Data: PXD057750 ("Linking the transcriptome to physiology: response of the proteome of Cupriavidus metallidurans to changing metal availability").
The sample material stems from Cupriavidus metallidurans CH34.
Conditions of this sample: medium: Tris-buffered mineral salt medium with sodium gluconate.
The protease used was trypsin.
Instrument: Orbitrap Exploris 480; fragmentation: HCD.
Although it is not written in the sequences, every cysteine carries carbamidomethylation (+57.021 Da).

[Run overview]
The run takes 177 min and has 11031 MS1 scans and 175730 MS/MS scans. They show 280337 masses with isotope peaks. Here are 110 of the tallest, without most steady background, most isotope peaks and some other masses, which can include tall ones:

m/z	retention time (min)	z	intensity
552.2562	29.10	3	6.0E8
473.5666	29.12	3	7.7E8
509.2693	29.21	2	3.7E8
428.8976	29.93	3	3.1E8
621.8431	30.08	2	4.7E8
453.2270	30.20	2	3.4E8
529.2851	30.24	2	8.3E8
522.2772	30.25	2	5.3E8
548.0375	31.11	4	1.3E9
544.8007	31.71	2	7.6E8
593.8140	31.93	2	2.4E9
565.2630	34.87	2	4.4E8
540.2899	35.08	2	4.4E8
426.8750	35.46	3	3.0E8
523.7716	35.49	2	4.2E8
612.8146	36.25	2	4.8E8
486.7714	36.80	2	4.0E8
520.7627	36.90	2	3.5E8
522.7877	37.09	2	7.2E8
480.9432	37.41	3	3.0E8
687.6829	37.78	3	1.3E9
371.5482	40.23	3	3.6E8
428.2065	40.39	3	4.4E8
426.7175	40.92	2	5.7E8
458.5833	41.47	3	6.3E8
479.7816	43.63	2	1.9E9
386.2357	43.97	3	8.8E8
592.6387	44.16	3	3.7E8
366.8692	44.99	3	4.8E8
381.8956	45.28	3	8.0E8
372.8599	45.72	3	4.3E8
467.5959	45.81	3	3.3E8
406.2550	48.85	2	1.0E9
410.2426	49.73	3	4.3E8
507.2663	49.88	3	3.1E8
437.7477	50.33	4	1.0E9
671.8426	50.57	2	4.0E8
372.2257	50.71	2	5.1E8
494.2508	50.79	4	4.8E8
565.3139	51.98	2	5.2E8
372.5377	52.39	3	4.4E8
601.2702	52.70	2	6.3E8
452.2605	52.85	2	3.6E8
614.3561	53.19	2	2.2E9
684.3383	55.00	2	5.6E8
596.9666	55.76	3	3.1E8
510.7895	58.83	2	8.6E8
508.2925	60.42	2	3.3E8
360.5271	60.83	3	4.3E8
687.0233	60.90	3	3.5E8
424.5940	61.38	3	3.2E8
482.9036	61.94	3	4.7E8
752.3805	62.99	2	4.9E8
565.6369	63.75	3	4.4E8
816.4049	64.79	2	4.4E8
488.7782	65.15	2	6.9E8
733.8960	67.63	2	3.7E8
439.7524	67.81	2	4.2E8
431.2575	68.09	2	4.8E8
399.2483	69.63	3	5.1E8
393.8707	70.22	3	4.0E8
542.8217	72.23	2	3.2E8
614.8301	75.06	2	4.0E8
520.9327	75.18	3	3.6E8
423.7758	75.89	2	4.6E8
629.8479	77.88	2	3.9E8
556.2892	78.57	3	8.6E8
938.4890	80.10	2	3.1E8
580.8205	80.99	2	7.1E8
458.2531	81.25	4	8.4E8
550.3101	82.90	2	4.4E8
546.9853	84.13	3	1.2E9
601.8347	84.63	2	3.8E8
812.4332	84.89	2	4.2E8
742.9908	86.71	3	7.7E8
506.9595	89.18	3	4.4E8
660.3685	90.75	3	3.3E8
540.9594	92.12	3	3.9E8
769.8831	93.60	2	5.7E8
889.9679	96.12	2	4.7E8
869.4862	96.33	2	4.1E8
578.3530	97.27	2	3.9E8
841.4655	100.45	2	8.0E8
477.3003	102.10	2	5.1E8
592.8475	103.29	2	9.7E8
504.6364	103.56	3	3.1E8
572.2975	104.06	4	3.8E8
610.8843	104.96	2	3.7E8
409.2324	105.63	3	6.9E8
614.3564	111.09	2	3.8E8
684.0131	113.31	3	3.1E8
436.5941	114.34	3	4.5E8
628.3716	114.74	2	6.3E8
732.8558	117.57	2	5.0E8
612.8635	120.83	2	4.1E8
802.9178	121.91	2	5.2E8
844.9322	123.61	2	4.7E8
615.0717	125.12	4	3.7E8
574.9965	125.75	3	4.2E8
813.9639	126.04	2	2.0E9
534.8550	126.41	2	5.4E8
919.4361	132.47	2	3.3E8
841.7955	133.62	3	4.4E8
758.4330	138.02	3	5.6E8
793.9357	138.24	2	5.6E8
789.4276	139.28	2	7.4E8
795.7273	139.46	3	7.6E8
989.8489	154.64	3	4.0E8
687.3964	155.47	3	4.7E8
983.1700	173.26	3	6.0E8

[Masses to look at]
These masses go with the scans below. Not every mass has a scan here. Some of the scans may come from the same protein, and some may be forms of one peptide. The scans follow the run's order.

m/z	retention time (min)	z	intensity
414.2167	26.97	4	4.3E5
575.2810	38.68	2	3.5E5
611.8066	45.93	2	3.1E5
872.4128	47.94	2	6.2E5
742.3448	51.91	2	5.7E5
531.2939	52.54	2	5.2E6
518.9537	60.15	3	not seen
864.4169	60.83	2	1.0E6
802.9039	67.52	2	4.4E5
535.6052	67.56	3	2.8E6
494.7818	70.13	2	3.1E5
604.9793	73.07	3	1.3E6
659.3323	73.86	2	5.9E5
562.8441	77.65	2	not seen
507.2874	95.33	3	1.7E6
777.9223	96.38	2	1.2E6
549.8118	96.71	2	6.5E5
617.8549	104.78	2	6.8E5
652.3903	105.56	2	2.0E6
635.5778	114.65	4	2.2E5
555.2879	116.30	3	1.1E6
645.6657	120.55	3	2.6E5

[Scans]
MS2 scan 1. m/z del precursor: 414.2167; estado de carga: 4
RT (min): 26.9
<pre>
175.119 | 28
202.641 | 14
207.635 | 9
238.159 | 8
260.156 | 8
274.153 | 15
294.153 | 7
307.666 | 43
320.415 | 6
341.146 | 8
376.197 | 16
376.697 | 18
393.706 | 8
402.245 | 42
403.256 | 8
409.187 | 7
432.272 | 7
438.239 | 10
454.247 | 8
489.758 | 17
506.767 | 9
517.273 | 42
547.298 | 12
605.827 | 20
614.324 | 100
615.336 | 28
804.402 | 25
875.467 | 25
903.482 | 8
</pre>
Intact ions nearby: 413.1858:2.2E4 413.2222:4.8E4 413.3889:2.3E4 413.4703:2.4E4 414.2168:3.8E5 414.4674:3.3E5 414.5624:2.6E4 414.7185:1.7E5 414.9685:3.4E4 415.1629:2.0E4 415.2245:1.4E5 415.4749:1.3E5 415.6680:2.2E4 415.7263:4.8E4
Fragment ions:
m/z 614.324: y5
m/z 307.666: y5²⁺
m/z 402.245: y3
m/z 517.273: y4
m/z 175.119: y1
m/z 804.402: b7
m/z 489.758: y9²⁺
m/z 376.197: y6²⁺
m/z 274.153: b4²⁺
m/z 547.298: b4
m/z 207.635: b3-H2O²⁺
m/z 393.706: b7-H2O²⁺
m/z 903.482: b8
m/z 341.146: int. PDQ
m/z 454.247: y8²⁺
m/z 432.272: b3
Candidate: RKFDEAGVHPDQVR - 99%
From: Phenylacetate-coenzyme A ligase (paaK, Q1LII9)

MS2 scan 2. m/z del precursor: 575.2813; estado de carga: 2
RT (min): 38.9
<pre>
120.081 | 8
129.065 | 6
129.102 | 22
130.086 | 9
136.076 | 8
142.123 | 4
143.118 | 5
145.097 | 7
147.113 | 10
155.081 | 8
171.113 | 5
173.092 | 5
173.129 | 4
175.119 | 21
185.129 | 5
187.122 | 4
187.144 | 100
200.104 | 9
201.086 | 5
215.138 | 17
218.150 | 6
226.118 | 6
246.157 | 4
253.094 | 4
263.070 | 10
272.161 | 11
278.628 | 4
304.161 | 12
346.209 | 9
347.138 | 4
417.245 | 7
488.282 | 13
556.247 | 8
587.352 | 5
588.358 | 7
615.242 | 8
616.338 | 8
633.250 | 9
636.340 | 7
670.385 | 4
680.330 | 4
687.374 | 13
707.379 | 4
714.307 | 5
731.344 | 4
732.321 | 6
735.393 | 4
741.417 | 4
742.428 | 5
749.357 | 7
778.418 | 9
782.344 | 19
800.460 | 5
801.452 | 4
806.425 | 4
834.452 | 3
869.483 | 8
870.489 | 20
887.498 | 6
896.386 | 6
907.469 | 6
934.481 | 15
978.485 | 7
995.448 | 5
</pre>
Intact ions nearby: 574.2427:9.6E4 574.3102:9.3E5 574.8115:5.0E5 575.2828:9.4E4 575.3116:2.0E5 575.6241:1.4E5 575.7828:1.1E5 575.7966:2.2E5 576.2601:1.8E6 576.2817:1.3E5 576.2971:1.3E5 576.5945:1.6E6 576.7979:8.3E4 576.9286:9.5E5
Fragment ions:
m/z 175.119: y1
m/z 687.374: y6
m/z 263.070: b2
m/z 616.338: y5
m/z 869.483: y8-H2O
m/z 887.498: y8
m/z 800.460: y7
m/z 246.157: y2
Candidate: M(ox)DSLALEQAR - 90%
From: NAD-dependent protein deacylase (npdA, Q1LLK7)
Probably mixed in: TIGAAM(ox)VAAGAAK/2 at m/z 574.31, with y1 147.113, b2 215.138, y2 218.150, b3 272.161, y4 346.209, y5 417.245, y6 488.282, y7 587.352

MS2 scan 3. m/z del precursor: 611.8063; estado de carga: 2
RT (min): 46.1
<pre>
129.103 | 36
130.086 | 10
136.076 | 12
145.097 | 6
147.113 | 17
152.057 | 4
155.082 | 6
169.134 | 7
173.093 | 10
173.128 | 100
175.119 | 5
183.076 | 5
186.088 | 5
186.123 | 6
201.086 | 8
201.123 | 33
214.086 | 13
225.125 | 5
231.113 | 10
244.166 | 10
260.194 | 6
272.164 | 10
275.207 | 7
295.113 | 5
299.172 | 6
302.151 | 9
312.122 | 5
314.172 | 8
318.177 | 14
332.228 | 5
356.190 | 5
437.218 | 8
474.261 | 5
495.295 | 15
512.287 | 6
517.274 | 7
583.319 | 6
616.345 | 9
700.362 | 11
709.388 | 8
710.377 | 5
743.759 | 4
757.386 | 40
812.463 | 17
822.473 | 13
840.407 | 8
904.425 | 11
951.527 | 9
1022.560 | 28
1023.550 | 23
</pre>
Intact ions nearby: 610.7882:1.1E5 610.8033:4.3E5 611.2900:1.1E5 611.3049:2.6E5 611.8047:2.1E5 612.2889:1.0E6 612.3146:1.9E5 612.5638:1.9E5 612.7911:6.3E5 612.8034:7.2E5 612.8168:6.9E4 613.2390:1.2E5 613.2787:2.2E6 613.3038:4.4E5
Fragment ions:
m/z 129.103: y1-H2O
m/z 147.113: y1
m/z 130.086: y1-NH3
m/z 583.319: y5
m/z 512.287: y4
m/z 260.194: y2
m/z 155.082: a2
m/z 183.076: b2
m/z 312.122: b3
Candidate: (pyro)-QAESQLAHDIK - 85%
From: Phenylacetate-coenzyme A ligase (paaK, Q1LII9)
Probably mixed in: ATFM(ox)GPEGVGNK/2 at m/z 612.29, with b2 173.093, y3 318.177, y7 700.362, y8 757.386, y9 904.425

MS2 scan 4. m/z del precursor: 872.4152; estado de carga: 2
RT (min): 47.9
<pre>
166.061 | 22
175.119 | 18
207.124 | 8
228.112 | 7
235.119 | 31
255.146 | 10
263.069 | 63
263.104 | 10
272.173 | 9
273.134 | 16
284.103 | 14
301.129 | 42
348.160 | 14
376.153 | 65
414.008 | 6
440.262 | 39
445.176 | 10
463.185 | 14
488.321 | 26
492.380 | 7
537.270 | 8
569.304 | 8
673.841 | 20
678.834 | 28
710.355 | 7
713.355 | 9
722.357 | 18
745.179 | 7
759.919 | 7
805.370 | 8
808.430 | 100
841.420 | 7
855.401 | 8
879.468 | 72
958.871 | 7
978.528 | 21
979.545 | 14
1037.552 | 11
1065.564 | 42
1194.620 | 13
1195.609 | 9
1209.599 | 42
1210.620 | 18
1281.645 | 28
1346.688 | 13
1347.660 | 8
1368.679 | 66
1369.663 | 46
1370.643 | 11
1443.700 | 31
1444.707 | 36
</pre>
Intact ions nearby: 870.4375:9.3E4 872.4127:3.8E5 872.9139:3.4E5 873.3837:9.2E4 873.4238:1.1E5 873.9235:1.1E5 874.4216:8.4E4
Fragment ions:
m/z 808.430: y8
m/z 879.468: y9
m/z 1368.679: y14
m/z 376.153: b3
m/z 263.069: b2
m/z 1065.564: y11
m/z 440.262: y4
m/z 1281.645: y13
m/z 978.528: y10
m/z 175.119: y1
m/z 463.185: b4
m/z 348.160: a3
m/z 1194.620: y12
m/z 255.146: y2-NH3
m/z 445.176: b4-H2O
m/z 272.173: y2
m/z 569.304: y5
m/z 537.270: int. PAAEPA
Candidate: M(ox)DISSESVAPAAEPAPR - 99%
From: Transcriptional regulator, IclR-family (Rmet_2652, Q1LJZ9)

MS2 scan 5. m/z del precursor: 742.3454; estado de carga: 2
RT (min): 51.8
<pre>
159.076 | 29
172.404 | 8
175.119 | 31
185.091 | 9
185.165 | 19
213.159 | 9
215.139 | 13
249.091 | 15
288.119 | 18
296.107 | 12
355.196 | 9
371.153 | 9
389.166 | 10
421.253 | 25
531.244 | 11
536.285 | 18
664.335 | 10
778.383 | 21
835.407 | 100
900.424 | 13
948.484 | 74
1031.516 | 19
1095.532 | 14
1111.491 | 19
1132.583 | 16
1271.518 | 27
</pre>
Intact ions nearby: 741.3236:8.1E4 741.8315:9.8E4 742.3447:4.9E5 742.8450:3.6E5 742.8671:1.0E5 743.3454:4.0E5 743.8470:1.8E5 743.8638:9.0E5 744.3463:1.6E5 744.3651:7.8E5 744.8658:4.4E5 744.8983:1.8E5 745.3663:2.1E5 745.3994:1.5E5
Fragment ions:
m/z 835.407: y7
m/z 948.484: y8
m/z 175.119: y1
m/z 159.076: b2
m/z 421.253: y3
m/z 778.383: y6
m/z 536.285: y4
m/z 288.119: b3
m/z 249.091: int. TM(ox)
m/z 1095.532: y9
m/z 664.335: y5
m/z 389.166: b4
m/z 371.153: b4-H2O
Candidate: TGETM(ox)LGNQDFVR - 99%
From: Transcriptional regulator, IclR-family (Rmet_2652, Q1LJZ9)

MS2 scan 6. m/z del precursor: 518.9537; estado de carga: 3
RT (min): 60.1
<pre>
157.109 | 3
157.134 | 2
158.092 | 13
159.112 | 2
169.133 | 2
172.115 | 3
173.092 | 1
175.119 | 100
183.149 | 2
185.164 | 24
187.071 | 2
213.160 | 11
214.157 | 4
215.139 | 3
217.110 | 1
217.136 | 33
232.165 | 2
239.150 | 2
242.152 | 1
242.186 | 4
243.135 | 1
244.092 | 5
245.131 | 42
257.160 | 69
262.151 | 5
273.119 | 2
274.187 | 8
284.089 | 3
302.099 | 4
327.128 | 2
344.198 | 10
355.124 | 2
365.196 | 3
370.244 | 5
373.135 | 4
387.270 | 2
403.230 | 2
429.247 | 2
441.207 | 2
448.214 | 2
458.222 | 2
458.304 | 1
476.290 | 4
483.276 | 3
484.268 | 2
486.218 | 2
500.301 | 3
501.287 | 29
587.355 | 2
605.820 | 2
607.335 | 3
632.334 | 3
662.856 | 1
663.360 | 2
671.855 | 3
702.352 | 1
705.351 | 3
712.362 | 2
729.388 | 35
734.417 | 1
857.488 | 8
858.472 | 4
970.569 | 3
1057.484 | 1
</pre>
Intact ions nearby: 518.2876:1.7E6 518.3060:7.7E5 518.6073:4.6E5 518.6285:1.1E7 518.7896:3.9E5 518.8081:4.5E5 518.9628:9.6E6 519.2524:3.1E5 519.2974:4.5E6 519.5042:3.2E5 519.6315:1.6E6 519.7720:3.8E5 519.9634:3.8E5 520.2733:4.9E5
Fragment ions:
m/z 175.119: y1
m/z 729.388: y7
m/z 185.164: a2
m/z 158.092: y1-NH3
m/z 213.160: b2
m/z 857.488: y8
m/z 262.151: y2
m/z 244.092: int. GDA
m/z 302.099: int. EGD
m/z 373.135: int. EGDA
m/z 242.186: int. LK
m/z 284.089: int. EGD-H2O
m/z 607.335: y12²⁺
m/z 671.855: y13²⁺
m/z 970.569: y9
m/z 632.334: y6
m/z 215.139: int. LE-CO
m/z 365.196: y7²⁺
m/z 157.109: y1-H2O
m/z 663.360: y13-H2O²⁺ 13C
m/z 187.071: int. EG
m/z 448.214: y4
m/z 712.362: y7-NH3
m/z 429.247: y8²⁺
m/z 662.856: y13-H2O²⁺
m/z 243.135: int. LE
Candidate: VLEGDALKPLAGESR - 99%
From: Exodeoxyribonuclease 7 small subunit (xseB, Q1LK32)

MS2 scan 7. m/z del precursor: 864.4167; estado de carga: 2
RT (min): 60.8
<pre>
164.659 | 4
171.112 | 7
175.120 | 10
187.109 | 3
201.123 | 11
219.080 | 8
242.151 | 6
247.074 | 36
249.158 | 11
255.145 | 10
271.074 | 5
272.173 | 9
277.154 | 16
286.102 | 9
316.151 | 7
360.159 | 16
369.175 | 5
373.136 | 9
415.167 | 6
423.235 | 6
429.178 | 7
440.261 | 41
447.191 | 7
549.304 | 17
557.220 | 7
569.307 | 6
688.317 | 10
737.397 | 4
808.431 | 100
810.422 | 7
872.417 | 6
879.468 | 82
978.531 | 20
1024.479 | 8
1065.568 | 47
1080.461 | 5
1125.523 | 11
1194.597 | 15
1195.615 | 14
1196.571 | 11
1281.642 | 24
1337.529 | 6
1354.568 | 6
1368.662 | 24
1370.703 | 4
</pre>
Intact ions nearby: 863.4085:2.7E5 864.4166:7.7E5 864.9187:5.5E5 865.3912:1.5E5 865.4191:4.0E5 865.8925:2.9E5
Against scan 4, the neutral mass is about 16.00 Da lighter. Shared peaks include that scan's y5, y8, y9, y10, y11, y12, y13 and y14. Moved by the same mass: scan 4's b2 to 247.074, b3 to 360.159, b4 to 447.191.
Fragment ions:
m/z 808.431: y8
m/z 879.468: y9
m/z 1065.568: y11
m/z 440.261: y4
m/z 247.074: b2
m/z 1368.662: y14
m/z 1281.642: y13
m/z 978.531: y10
m/z 360.159: b3
m/z 1194.597: y12
m/z 201.123: int. IS
m/z 175.120: y1
m/z 255.145: y2-NH3
m/z 272.173: y2
m/z 219.080: a2
m/z 316.151: int. DIS
m/z 429.178: b4-H2O
m/z 171.112: int. VA
m/z 447.191: b4
m/z 569.307: y5
m/z 423.235: y4-NH3
m/z 369.175: int. PAAE
m/z 187.109: int. SV
Candidate: MDISSESVAPAAEPAPR - 99%
From: Transcriptional regulator, IclR-family (Rmet_2652, Q1LJZ9)

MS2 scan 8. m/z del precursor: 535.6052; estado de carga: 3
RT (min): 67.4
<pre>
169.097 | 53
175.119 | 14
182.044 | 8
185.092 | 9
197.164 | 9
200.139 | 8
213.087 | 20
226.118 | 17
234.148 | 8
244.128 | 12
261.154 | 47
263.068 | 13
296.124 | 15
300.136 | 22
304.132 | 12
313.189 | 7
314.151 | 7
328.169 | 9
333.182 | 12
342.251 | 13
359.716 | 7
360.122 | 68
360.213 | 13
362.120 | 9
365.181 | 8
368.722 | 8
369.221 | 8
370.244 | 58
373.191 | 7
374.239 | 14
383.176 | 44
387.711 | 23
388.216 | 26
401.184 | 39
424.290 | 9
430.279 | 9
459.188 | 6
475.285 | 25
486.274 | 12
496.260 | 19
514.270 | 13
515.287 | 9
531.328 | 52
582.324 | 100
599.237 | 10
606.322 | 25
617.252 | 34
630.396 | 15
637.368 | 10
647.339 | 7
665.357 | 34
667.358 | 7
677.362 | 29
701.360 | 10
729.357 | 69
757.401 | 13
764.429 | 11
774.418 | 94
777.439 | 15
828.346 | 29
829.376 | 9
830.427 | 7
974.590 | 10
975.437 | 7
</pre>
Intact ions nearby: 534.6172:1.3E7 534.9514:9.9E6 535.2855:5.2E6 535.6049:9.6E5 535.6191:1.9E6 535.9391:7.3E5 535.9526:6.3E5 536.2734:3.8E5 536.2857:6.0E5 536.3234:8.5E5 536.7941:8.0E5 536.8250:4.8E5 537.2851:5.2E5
Fragment ions:
m/z 531.328: y5
m/z 617.252: b5
m/z 828.346: b7
m/z 630.396: y6
m/z 175.119: y1
m/z 486.274: y9-NH3²⁺
m/z 599.237: b5-H2O
m/z 430.279: y4
Candidate: ERESDPNFVTALAR - 90%
From: Transcriptional regulator, IclR-family (Rmet_2652, Q1LJZ9)
Probably mixed in: KAGLPDM(ox)VPAMTINK/3 at m/z 534.62, with b2 200.139, y2 261.154, b4 370.244, y3 374.239, y4 475.285, b6 582.324, y6 677.362, b7 729.357, y7 774.418

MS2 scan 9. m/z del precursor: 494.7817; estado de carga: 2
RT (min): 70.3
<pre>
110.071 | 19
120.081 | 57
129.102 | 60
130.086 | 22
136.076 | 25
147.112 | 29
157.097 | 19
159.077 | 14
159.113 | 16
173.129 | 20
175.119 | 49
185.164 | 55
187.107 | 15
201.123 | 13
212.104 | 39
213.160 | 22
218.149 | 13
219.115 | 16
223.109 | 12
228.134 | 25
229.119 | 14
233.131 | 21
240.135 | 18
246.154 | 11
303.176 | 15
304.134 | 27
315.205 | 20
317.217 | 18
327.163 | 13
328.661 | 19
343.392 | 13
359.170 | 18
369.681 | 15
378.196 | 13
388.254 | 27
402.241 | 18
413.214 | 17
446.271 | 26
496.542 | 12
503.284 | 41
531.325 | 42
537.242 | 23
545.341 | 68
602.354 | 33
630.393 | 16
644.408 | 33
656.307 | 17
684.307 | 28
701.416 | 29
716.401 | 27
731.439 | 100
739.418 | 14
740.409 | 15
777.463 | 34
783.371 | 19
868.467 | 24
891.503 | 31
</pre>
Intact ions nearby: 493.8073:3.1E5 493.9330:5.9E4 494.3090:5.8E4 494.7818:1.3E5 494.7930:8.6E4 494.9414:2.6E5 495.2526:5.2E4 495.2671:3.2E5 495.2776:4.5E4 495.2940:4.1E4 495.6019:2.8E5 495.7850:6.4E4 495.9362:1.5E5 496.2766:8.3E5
Relative to scan 8, the neutral mass is about 616.24 Da lighter. The peaks in common include that scan's y1, y5 and y6. Moved by the same mass: that scan's b7 to 212.104 (b2 here).
Fragment ions:
m/z 120.081: imm(F)
m/z 175.119: y1
m/z 531.325: y5
m/z 212.104: b2
m/z 777.463: y7
m/z 891.503: y8
m/z 359.170: b3
m/z 630.393: y6
m/z 246.154: y2
Candidate: PNFVTALAR - 99%
From: Transcriptional regulator, IclR-family (Rmet_2652, Q1LJZ9)

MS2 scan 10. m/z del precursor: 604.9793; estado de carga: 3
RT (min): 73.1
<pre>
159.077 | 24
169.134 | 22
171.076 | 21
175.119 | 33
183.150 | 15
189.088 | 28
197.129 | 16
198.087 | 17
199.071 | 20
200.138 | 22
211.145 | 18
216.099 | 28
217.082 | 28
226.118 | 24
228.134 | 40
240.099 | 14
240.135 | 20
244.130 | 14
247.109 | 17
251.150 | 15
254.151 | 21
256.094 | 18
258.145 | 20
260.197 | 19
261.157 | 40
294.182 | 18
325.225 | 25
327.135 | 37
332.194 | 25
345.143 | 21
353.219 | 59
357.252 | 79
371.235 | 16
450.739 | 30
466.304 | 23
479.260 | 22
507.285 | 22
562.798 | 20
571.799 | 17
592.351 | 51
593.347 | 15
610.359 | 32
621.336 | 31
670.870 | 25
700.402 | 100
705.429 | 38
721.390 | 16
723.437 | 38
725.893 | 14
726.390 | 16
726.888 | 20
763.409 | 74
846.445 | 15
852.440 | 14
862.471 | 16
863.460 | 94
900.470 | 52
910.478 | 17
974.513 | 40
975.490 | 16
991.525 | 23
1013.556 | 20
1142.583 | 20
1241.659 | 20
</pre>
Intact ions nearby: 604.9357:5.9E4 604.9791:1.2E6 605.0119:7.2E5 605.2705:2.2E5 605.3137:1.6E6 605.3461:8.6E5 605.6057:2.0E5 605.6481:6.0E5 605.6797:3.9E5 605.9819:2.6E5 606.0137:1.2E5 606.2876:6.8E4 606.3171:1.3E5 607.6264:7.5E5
Fragment ions:
m/z 763.409: y7
m/z 900.470: y8
m/z 592.351: y5
m/z 261.157: y2
m/z 327.135: b4-H2O
m/z 621.336: y11²⁺
m/z 450.739: y8²⁺
m/z 216.099: b3
m/z 670.870: y12²⁺
m/z 332.194: y3
m/z 507.285: y9²⁺
m/z 479.260: y4
m/z 345.143: b4
m/z 562.798: y10-H2O²⁺
m/z 1241.659: y11
m/z 1013.556: y9
m/z 1142.583: y10
m/z 240.135: y4²⁺
m/z 726.888: y13-NH3²⁺ 13C
m/z 198.087: b3-H2O
m/z 571.799: y10²⁺
m/z 726.390: y13-NH3²⁺
m/z 244.130: y2-NH3
m/z 725.893: y13-H2O²⁺
Candidate: AGSEQVVELHGNLFANK - 99%
From: NAD-dependent protein deacylase (npdA, Q1LLK7)

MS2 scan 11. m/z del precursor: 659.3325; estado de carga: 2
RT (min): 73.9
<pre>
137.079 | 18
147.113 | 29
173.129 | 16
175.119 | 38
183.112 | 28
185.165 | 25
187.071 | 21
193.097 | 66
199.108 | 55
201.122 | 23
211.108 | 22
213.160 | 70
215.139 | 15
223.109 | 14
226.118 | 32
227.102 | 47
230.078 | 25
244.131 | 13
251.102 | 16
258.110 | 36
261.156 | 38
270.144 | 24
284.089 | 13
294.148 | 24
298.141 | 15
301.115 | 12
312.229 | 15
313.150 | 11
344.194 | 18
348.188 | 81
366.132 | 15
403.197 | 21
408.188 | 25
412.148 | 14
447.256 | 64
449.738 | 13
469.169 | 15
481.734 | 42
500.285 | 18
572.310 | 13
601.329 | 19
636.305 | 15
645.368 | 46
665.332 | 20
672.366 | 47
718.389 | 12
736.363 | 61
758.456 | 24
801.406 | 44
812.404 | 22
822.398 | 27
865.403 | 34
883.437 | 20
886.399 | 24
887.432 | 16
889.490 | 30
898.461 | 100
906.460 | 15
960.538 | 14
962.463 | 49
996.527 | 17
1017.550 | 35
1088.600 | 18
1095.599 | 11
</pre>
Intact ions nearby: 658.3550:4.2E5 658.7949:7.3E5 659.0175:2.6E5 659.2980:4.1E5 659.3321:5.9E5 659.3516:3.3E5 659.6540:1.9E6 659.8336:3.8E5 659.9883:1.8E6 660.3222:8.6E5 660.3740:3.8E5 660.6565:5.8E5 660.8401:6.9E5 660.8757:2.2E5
Fragment ions:
m/z 645.368: y7
m/z 175.119: y1
m/z 1017.550: y11
m/z 889.490: y9
m/z 230.078: b2
m/z 758.456: y8
m/z 1088.600: y12
m/z 412.148: b5-NH3
m/z 960.538: y10
m/z 284.089: b3-NH3
m/z 301.115: b3
Candidate: NDAGAMLGLGVGSR - 90%
From: Transcriptional regulator, IclR-family (Rmet_2652, Q1LJZ9)
Probably mixed in: AGEVPQAGAVVLAGTNDHLR/3 at m/z 659.02, with b3 258.110, y7 812.404, y8 883.437, y9 996.527, y10 1095.599

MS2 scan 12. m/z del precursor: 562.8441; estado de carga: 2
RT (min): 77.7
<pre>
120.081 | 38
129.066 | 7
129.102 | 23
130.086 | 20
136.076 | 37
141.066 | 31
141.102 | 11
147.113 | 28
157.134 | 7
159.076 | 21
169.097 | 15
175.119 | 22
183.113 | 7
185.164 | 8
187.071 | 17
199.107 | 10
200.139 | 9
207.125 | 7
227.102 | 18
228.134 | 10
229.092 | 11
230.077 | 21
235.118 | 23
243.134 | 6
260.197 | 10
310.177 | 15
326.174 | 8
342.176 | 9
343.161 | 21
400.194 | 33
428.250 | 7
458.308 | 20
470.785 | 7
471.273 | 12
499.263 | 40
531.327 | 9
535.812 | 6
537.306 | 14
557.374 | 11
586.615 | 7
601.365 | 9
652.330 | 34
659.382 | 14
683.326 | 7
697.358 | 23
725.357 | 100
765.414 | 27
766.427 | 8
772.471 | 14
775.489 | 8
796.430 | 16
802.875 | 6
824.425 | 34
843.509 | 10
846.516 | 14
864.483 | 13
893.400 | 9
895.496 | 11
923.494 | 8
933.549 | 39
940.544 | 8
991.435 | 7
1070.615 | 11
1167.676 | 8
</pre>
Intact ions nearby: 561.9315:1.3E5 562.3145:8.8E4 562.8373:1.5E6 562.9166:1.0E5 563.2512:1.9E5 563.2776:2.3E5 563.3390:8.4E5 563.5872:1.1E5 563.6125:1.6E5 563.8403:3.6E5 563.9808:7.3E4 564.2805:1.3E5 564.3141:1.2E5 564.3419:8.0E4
Fragment ions:
m/z 933.549: b10-NH3
m/z 175.119: y1
m/z 772.471: y7
m/z 659.382: y6
m/z 843.509: y8
m/z 531.327: y5
m/z 470.785: y9²⁺
m/z 157.134: a2
Candidate: LAPALQALATR - 90%
From: Transcriptional regulator, IclR-family (Rmet_2652, Q1LJZ9)

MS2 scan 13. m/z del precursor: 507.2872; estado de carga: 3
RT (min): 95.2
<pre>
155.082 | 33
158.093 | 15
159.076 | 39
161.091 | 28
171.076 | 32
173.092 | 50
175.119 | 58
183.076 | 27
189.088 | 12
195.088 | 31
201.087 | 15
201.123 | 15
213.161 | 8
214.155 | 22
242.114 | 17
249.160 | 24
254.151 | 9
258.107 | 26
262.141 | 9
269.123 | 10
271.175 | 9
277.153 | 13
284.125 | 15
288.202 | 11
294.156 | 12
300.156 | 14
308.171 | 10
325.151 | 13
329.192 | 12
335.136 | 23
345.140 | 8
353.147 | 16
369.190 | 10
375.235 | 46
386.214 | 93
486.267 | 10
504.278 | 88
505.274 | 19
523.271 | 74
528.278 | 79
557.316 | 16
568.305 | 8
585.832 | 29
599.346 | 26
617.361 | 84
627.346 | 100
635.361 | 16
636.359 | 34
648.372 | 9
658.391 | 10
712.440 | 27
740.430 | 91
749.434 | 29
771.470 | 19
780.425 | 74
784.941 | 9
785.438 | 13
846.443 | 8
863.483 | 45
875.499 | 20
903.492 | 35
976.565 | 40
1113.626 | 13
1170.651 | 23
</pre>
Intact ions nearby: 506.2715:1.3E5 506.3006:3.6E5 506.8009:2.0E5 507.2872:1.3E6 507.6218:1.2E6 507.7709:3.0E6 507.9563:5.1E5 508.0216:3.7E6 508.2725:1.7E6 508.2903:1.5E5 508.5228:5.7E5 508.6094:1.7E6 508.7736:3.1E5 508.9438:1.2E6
Fragment ions:
m/z 627.346: b5
m/z 740.430: b6
m/z 504.278: y4
m/z 617.361: y5
m/z 528.278: b4
m/z 780.425: y6
m/z 175.119: y1
m/z 375.235: y3
m/z 903.492: b7
m/z 599.346: y5-H2O
m/z 249.160: int. IY-CO
m/z 875.499: y7-H2O
m/z 158.093: y1-NH3
m/z 201.123: int. SI
m/z 277.153: int. IY
m/z 288.202: y2
m/z 486.267: y4-H2O
m/z 269.123: b2-NH3
m/z 271.175: y2-NH3
m/z 213.161: int. VI
Candidate: ERLEVIYLESIR - 99%
From: Transcriptional regulator, IclR-family (Rmet_2652, Q1LJZ9)
Probably mixed in: EATSAADLVGHLNLIHPNR/4 at m/z 507.77, with b2 201.087, y3 386.214, y4 523.271, y5 636.359, y7 863.483, y8 976.565, y9 1113.626, y10 1170.651

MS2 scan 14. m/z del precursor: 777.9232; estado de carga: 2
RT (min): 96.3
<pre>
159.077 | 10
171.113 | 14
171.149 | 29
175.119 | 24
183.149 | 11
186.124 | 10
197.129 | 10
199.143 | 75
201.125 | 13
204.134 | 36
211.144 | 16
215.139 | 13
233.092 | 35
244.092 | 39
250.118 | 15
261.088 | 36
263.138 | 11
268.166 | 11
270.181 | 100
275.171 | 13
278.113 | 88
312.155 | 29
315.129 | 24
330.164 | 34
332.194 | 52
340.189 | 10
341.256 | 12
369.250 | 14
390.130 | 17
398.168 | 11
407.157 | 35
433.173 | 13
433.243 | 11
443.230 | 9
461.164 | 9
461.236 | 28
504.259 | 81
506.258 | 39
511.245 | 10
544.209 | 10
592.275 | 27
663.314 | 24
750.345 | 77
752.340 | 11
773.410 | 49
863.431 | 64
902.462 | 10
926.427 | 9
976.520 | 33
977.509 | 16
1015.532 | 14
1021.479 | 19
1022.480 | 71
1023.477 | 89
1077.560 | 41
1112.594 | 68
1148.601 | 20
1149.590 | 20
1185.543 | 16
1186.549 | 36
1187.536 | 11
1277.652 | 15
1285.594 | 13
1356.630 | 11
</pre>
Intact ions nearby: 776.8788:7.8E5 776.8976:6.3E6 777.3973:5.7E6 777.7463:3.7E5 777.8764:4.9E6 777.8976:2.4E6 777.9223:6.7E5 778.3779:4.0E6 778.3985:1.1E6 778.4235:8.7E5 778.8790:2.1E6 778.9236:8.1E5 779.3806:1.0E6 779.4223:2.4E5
Fragment ions:
m/z 1112.594: y10
m/z 773.410: y7
m/z 330.164: b3
m/z 312.155: b3-H2O
m/z 175.119: y1
m/z 1015.532: y9
m/z 215.139: b2
m/z 902.462: y8
m/z 197.129: b2-H2O
Candidate: LTDLPLEPIETASR - 90%
From: Phenylacetate-coenzyme A ligase (paaK, Q1LII9)
Probably mixed in: VVAVYPGTFDPMTR/2 at m/z 776.90, with b2 199.143, b3 270.181, b4 369.250, y4 504.259, y9 1021.479

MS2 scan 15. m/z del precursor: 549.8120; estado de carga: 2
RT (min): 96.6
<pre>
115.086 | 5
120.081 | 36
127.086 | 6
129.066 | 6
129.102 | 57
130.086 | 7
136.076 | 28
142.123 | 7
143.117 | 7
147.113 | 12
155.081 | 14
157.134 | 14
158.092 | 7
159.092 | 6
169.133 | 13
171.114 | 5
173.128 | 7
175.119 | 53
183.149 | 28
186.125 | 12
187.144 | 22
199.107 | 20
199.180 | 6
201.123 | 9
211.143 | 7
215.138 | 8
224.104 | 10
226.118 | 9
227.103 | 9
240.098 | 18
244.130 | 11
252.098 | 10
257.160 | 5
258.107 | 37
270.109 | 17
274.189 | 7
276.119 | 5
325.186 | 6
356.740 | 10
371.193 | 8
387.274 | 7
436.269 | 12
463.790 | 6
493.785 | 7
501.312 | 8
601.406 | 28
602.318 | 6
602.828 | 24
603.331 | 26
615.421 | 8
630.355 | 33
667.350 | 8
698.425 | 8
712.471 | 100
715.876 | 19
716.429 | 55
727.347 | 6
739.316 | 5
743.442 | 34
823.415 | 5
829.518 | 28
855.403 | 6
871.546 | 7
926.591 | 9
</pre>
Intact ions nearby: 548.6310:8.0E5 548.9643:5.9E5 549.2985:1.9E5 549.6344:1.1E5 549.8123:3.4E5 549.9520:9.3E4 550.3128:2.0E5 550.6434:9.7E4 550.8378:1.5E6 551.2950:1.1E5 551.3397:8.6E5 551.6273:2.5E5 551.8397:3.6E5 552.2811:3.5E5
Fragment ions:
m/z 716.429: y6
m/z 175.119: y1
m/z 829.518: y7
m/z 601.406: y5
m/z 270.109: b3
m/z 252.098: b3-H2O
m/z 698.425: y6-H2O
m/z 387.274: y3
m/z 274.189: y2
m/z 158.092: y1-NH3
m/z 463.790: y8²⁺
m/z 257.160: y2-NH3
Candidate: DGPLDTLIVR - 99%
From: Phenylacetate-coenzyme A ligase (paaK, Q1LII9)

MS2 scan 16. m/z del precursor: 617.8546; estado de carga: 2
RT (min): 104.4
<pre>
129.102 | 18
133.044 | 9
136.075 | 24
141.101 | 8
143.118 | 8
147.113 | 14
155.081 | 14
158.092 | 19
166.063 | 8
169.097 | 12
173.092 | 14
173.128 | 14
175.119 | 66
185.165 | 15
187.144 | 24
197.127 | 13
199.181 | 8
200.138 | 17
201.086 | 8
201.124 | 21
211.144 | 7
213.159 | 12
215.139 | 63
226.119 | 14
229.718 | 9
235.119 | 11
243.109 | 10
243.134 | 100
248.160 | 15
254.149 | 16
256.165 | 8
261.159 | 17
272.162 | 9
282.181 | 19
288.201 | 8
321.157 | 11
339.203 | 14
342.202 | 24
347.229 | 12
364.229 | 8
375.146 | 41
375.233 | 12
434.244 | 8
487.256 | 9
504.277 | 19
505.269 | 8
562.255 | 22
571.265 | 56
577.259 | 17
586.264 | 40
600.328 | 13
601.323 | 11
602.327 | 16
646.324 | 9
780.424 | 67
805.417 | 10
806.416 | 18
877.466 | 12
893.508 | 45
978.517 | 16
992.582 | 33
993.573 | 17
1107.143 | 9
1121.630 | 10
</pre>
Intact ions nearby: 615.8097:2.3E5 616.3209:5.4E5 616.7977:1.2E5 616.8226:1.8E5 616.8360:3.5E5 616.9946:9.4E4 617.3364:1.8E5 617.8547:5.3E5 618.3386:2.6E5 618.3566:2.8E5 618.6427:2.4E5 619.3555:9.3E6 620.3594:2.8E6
Compared with scan 13, this peptide measures about 285.15 Da lighter. Shared peaks include that scan's y1, y2, y3, y4 and y6. Shifted by that mass: scan 13's b4 to 243.134 (b2 here), b5 to 342.202 (b3 here).
Fragment ions:
m/z 243.134: b2
m/z 780.424: y6
m/z 175.119: y1
m/z 215.139: a2
m/z 893.508: y7
m/z 992.582: y8
m/z 136.075: imm(Y)
m/z 342.202: b3
m/z 201.124: int. SI
m/z 158.092: y1-NH3
m/z 504.277: y4
m/z 185.165: int. VI-CO
m/z 173.128: int. SI-CO
m/z 213.159: int. VI
m/z 375.233: y3
m/z 1121.630: y9
m/z 487.256: y4-NH3
m/z 288.201: y2
m/z 505.269: int. EVIY
Candidate: LEVIYLESIR - 99%
From: Transcriptional regulator, IclR-family (Rmet_2652, Q1LJZ9)

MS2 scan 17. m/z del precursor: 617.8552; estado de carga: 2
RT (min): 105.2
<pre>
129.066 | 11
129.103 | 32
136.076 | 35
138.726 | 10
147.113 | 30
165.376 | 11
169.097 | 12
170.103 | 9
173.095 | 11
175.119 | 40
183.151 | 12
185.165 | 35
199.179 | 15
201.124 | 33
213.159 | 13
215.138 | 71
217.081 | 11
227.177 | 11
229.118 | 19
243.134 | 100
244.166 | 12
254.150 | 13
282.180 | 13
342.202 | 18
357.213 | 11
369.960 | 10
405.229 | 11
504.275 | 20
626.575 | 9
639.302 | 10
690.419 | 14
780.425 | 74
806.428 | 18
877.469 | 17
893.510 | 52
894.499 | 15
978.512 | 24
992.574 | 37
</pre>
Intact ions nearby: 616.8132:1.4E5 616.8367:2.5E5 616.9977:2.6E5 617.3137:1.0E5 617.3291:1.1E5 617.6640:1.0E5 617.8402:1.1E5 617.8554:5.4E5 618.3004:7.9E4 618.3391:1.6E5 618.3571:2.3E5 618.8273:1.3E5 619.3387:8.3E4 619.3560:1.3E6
The same precursor as scan 16. Shared peaks include that scan's b2, b3, y1, y4, y6, y7 and y8.
Fragment ions:
m/z 243.134: b2
m/z 780.425: y6
m/z 215.138: a2
m/z 893.510: y7
m/z 175.119: y1
m/z 992.574: y8
m/z 136.076: imm(Y)
m/z 185.165: int. VI-CO
m/z 201.124: int. SI
m/z 504.275: y4
m/z 229.118: int. EV
m/z 342.202: b3
m/z 213.159: int. VI
m/z 217.081: int. ES
Candidate: LEVIYLESIR - 99%
From: Transcriptional regulator, IclR-family (Rmet_2652, Q1LJZ9)

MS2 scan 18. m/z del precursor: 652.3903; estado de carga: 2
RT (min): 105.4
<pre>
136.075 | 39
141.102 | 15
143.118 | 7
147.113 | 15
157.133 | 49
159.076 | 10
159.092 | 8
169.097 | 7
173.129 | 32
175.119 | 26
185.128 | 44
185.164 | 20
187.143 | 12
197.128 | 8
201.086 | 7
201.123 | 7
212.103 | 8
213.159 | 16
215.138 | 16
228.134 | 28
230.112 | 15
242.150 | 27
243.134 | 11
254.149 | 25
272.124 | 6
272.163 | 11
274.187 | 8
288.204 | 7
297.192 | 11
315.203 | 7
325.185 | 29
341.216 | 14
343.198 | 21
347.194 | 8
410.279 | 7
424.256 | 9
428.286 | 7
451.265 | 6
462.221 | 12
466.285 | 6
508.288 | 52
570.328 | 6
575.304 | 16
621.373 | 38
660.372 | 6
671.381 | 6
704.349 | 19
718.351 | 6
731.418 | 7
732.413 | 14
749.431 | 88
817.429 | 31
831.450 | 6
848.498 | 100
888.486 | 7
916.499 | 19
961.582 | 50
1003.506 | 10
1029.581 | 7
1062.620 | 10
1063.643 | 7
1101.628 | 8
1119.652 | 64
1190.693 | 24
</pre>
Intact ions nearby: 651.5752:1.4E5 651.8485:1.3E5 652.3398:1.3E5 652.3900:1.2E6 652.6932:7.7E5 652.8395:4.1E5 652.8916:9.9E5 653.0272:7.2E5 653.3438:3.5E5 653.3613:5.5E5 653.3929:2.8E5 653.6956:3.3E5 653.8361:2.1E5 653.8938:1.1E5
Fragment ions:
m/z 848.498: y7
m/z 749.431: y6
m/z 1119.652: y10
m/z 508.288: y4
m/z 961.582: y8
m/z 157.133: a2
m/z 185.128: b2
m/z 136.075: imm(Y)
m/z 621.373: y5
m/z 325.185: b4-H2O
m/z 242.150: b3
m/z 175.119: y1
m/z 254.149: int. GTL-H2O
m/z 1190.693: y11
m/z 343.198: b4
m/z 185.164: int. LV-CO
m/z 215.138: int. TL
m/z 213.159: int. LV
m/z 230.112: int. AGT
m/z 187.143: int. TL-CO
m/z 272.163: int. GTL
m/z 159.076: int. GT
m/z 212.103: int. AGT-H2O
m/z 197.128: int. TL-H2O
m/z 288.204: y2
m/z 315.203: a4
m/z 451.265: y3
Candidate: LAGTLVQLGYLR - 99%
From: Transcriptional regulator, IclR-family (Rmet_2652, Q1LJZ9)
Probably mixed in: VQLQTTQGAIVIELDAEK/3 at m/z 652.69, with y1 147.113, b2 228.134, b3 341.216, y3 347.194, y4 462.221, b5 570.328, y5 575.304, y6 704.349, y7 817.429, y8 916.499, y9 1029.581

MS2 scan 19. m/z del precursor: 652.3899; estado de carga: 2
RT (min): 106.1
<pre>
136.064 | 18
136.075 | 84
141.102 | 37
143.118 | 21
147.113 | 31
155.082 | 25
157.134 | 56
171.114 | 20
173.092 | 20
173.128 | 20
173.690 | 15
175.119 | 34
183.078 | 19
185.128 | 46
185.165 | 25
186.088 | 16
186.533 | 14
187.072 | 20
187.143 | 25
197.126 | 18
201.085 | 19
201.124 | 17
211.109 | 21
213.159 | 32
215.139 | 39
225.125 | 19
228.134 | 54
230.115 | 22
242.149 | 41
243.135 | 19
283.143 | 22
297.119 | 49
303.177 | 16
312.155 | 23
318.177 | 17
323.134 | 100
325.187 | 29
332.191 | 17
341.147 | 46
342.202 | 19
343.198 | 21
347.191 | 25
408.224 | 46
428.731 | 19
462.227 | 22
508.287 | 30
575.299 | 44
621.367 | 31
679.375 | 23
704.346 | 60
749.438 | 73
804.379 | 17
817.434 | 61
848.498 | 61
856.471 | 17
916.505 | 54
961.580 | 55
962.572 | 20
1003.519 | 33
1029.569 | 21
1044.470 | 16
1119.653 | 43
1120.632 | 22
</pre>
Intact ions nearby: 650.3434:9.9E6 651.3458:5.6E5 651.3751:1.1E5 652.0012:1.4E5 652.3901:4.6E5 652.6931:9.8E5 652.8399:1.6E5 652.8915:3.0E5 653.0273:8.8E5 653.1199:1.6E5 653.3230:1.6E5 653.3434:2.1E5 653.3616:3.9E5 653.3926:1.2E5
Same precursor as scan 18. Shared peaks include that scan's b4, y1, y4, y5, y6, y7, y8 and y10.
Fragment ions:
m/z 136.075: imm(Y)
m/z 749.438: y6
m/z 848.498: y7
m/z 157.134: a2
m/z 961.580: y8
m/z 185.128: b2
m/z 1119.653: y10
m/z 242.149: b3
m/z 175.119: y1
m/z 621.367: y5
m/z 508.287: y4
m/z 325.187: b4-H2O
m/z 230.115: int. AGT
m/z 343.198: b4
Candidate: LAGTLVQLGYLR - 99%
From: Transcriptional regulator, IclR-family (Rmet_2652, Q1LJZ9)
Probably mixed in: VQLQTTQGAIVIELDAEK/3 at m/z 652.69, with y1 147.113, b2 228.134, y3 347.191, y5 575.299, y6 704.346, y7 817.434

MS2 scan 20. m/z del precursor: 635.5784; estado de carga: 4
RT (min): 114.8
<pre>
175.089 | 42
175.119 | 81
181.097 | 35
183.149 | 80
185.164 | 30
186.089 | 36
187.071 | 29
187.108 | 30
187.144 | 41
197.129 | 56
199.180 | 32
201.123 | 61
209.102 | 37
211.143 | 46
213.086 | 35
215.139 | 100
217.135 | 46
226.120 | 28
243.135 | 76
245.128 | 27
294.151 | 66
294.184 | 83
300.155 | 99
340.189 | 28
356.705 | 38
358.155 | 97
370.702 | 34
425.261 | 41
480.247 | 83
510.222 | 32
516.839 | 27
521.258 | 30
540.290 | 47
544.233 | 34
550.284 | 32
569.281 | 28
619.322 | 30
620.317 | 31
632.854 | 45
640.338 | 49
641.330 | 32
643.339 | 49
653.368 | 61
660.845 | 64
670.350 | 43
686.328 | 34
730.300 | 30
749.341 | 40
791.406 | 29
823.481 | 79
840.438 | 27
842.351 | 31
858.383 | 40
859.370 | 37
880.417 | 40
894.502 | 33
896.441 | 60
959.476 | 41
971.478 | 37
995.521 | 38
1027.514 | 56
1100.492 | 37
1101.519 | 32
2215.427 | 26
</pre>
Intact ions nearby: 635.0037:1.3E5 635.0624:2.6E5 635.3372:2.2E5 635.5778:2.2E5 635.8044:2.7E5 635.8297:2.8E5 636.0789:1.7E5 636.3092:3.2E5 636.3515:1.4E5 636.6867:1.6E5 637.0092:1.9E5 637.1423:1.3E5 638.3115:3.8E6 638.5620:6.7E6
Fragment ions:
m/z 294.184: y2
m/z 480.247: y7²⁺
m/z 294.151: b3
m/z 660.845: b12-H2O²⁺
m/z 959.476: y7
m/z 749.341: y5
m/z 370.702: b7²⁺
m/z 620.317: y4
m/z 619.322: b11²⁺
Candidate: VGHIGLYRDPETLEPIEYYFK - 90%
From: Uracil phosphoribosyltransferase (upp, Q1LEJ4)

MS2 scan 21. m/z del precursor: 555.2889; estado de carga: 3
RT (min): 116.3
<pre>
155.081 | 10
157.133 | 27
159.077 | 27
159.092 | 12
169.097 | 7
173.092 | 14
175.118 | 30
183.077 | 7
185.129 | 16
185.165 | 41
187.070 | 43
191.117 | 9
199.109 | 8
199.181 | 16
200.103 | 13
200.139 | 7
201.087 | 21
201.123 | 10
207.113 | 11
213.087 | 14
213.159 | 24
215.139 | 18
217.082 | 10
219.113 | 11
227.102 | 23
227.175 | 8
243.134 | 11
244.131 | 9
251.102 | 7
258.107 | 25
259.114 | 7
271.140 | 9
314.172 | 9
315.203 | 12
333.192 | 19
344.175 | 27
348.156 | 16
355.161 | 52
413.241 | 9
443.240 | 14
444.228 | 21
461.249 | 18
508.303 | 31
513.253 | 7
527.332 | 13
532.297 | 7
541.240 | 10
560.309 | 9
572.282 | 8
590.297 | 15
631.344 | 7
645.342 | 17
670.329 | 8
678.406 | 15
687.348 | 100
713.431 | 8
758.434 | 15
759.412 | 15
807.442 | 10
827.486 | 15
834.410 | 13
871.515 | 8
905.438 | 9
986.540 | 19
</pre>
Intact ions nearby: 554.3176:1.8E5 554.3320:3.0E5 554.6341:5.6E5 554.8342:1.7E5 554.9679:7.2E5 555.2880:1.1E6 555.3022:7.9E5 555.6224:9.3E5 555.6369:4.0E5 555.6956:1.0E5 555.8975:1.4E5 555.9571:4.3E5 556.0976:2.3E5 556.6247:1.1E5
Fragment ions:
m/z 687.348: y5
m/z 355.161: int. PEQ
m/z 185.165: a2
m/z 344.175: y5²⁺
m/z 213.159: b2
m/z 444.228: y3-NH3
m/z 333.192: y2
m/z 461.249: y3
m/z 348.156: int. AEF
m/z 590.297: y4
m/z 759.412: b7
m/z 443.240: y3-H2O
m/z 834.410: y6
m/z 159.092: imm(W)
m/z 541.240: int. PEQW
m/z 905.438: y7
m/z 314.172: int. LAE
m/z 271.140: int. AQA
m/z 413.241: b4
m/z 560.309: b5
m/z 572.282: y4-H2O
m/z 670.329: y5-NH3
m/z 631.344: b6
Candidate: VLAEFAQAFPEQWK - 99%
From: Transcriptional regulator, IclR-family (Rmet_2652, Q1LJZ9)

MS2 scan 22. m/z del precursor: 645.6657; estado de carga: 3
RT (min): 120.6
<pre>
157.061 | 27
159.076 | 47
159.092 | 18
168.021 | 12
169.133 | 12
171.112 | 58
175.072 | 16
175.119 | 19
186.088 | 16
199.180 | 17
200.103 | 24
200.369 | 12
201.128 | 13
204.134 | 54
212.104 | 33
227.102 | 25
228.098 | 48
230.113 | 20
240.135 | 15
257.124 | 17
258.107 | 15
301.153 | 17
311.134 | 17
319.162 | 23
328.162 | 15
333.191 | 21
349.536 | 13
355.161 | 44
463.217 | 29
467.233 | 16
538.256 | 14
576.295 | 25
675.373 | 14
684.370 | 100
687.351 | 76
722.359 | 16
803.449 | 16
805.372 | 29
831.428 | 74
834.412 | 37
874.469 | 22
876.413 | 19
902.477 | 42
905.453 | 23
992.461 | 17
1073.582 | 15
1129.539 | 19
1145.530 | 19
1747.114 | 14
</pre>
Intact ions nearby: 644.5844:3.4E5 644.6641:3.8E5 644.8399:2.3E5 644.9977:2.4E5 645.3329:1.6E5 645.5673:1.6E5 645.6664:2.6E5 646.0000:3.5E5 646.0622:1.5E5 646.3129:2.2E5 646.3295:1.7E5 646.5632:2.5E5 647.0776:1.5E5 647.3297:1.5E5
Compared with scan 21, the neutral mass is about 271.13 Da heavier. The peaks in common include scan 21's y2, y5, y6 and y7. Moved by the same mass: that scan's b4 to 684.370 (b6 here), b5 to 831.428 (b7 here), b6 to 902.477 (b8 here).
Fragment ions:
m/z 684.370: b6
m/z 687.351: y5
m/z 831.428: b7
m/z 355.161: int. PEQ
m/z 902.477: b8
m/z 834.412: y6
m/z 905.453: y7
m/z 333.191: y2
m/z 159.092: imm(W)
Candidate: DRVLAEFAQAFPEQWK - 90%
From: Transcriptional regulator, IclR-family (Rmet_2652, Q1LJZ9)

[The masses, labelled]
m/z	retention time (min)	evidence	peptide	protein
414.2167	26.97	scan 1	RKFDEAGVHPDQVR	paaK
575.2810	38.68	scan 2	M(ox)DSLALEQAR	npdA
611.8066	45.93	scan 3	(pyro)-QAESQLAHDIK	paaK
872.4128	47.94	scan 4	M(ox)DISSESVAPAAEPAPR	Transcriptional regulator, IclR-family (Q1LJZ9)
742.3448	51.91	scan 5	TGETM(ox)LGNQDFVR	Transcriptional regulator, IclR-family (Q1LJZ9)
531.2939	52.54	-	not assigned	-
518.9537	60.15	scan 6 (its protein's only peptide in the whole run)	VLEGDALKPLAGESR	xseB (rests on one peptide)
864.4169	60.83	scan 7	MDISSESVAPAAEPAPR	Transcriptional regulator, IclR-family (Q1LJZ9)
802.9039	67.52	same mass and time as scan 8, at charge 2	ERESDPNFVTALAR	Transcriptional regulator, IclR-family (Q1LJZ9)
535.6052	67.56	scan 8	ERESDPNFVTALAR	Transcriptional regulator, IclR-family (Q1LJZ9)
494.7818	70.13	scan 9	PNFVTALAR	Transcriptional regulator, IclR-family (Q1LJZ9)
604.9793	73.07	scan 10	AGSEQVVELHGNLFANK	npdA
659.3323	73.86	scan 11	NDAGAMLGLGVGSR	Transcriptional regulator, IclR-family (Q1LJZ9)
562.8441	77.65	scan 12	LAPALQALATR	Transcriptional regulator, IclR-family (Q1LJZ9)
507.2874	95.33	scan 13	ERLEVIYLESIR	Transcriptional regulator, IclR-family (Q1LJZ9)
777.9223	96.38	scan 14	LTDLPLEPIETASR	paaK
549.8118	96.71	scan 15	DGPLDTLIVR	paaK
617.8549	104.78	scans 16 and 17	LEVIYLESIR	Transcriptional regulator, IclR-family (Q1LJZ9)
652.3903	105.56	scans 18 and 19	LAGTLVQLGYLR	Transcriptional regulator, IclR-family (Q1LJZ9)
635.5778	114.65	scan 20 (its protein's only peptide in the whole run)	VGHIGLYRDPETLEPIEYYFK	upp (rests on one peptide)
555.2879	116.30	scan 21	VLAEFAQAFPEQWK	Transcriptional regulator, IclR-family (Q1LJZ9)
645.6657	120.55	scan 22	DRVLAEFAQAFPEQWK	Transcriptional regulator, IclR-family (Q1LJZ9)

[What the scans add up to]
- Scans 1, 3, 14 and 15: 4 peptides of Phenylacetate-coenzyme A ligase (paaK, Q1LII9). These scans cover residues 5-18, 45-58, 368-377 and 391-401 of its 434 residues.
- Scans 2 and 10: 2 peptides of NAD-dependent protein deacylase (npdA, Q1LLK7). These scans cover residues 1-10 and 111-127 of its 244 residues.
- Scans 4, 5, 7, 8, 9, 11, 12, 13, 16, 17, 18, 19, 21 and 22: 11 peptides of Transcriptional regulator, IclR-family (Rmet_2652, Q1LJZ9). These scans cover residues 1-31, 41-53, 65-76, 128-153, 175-190 and 255-265 of its 274 residues.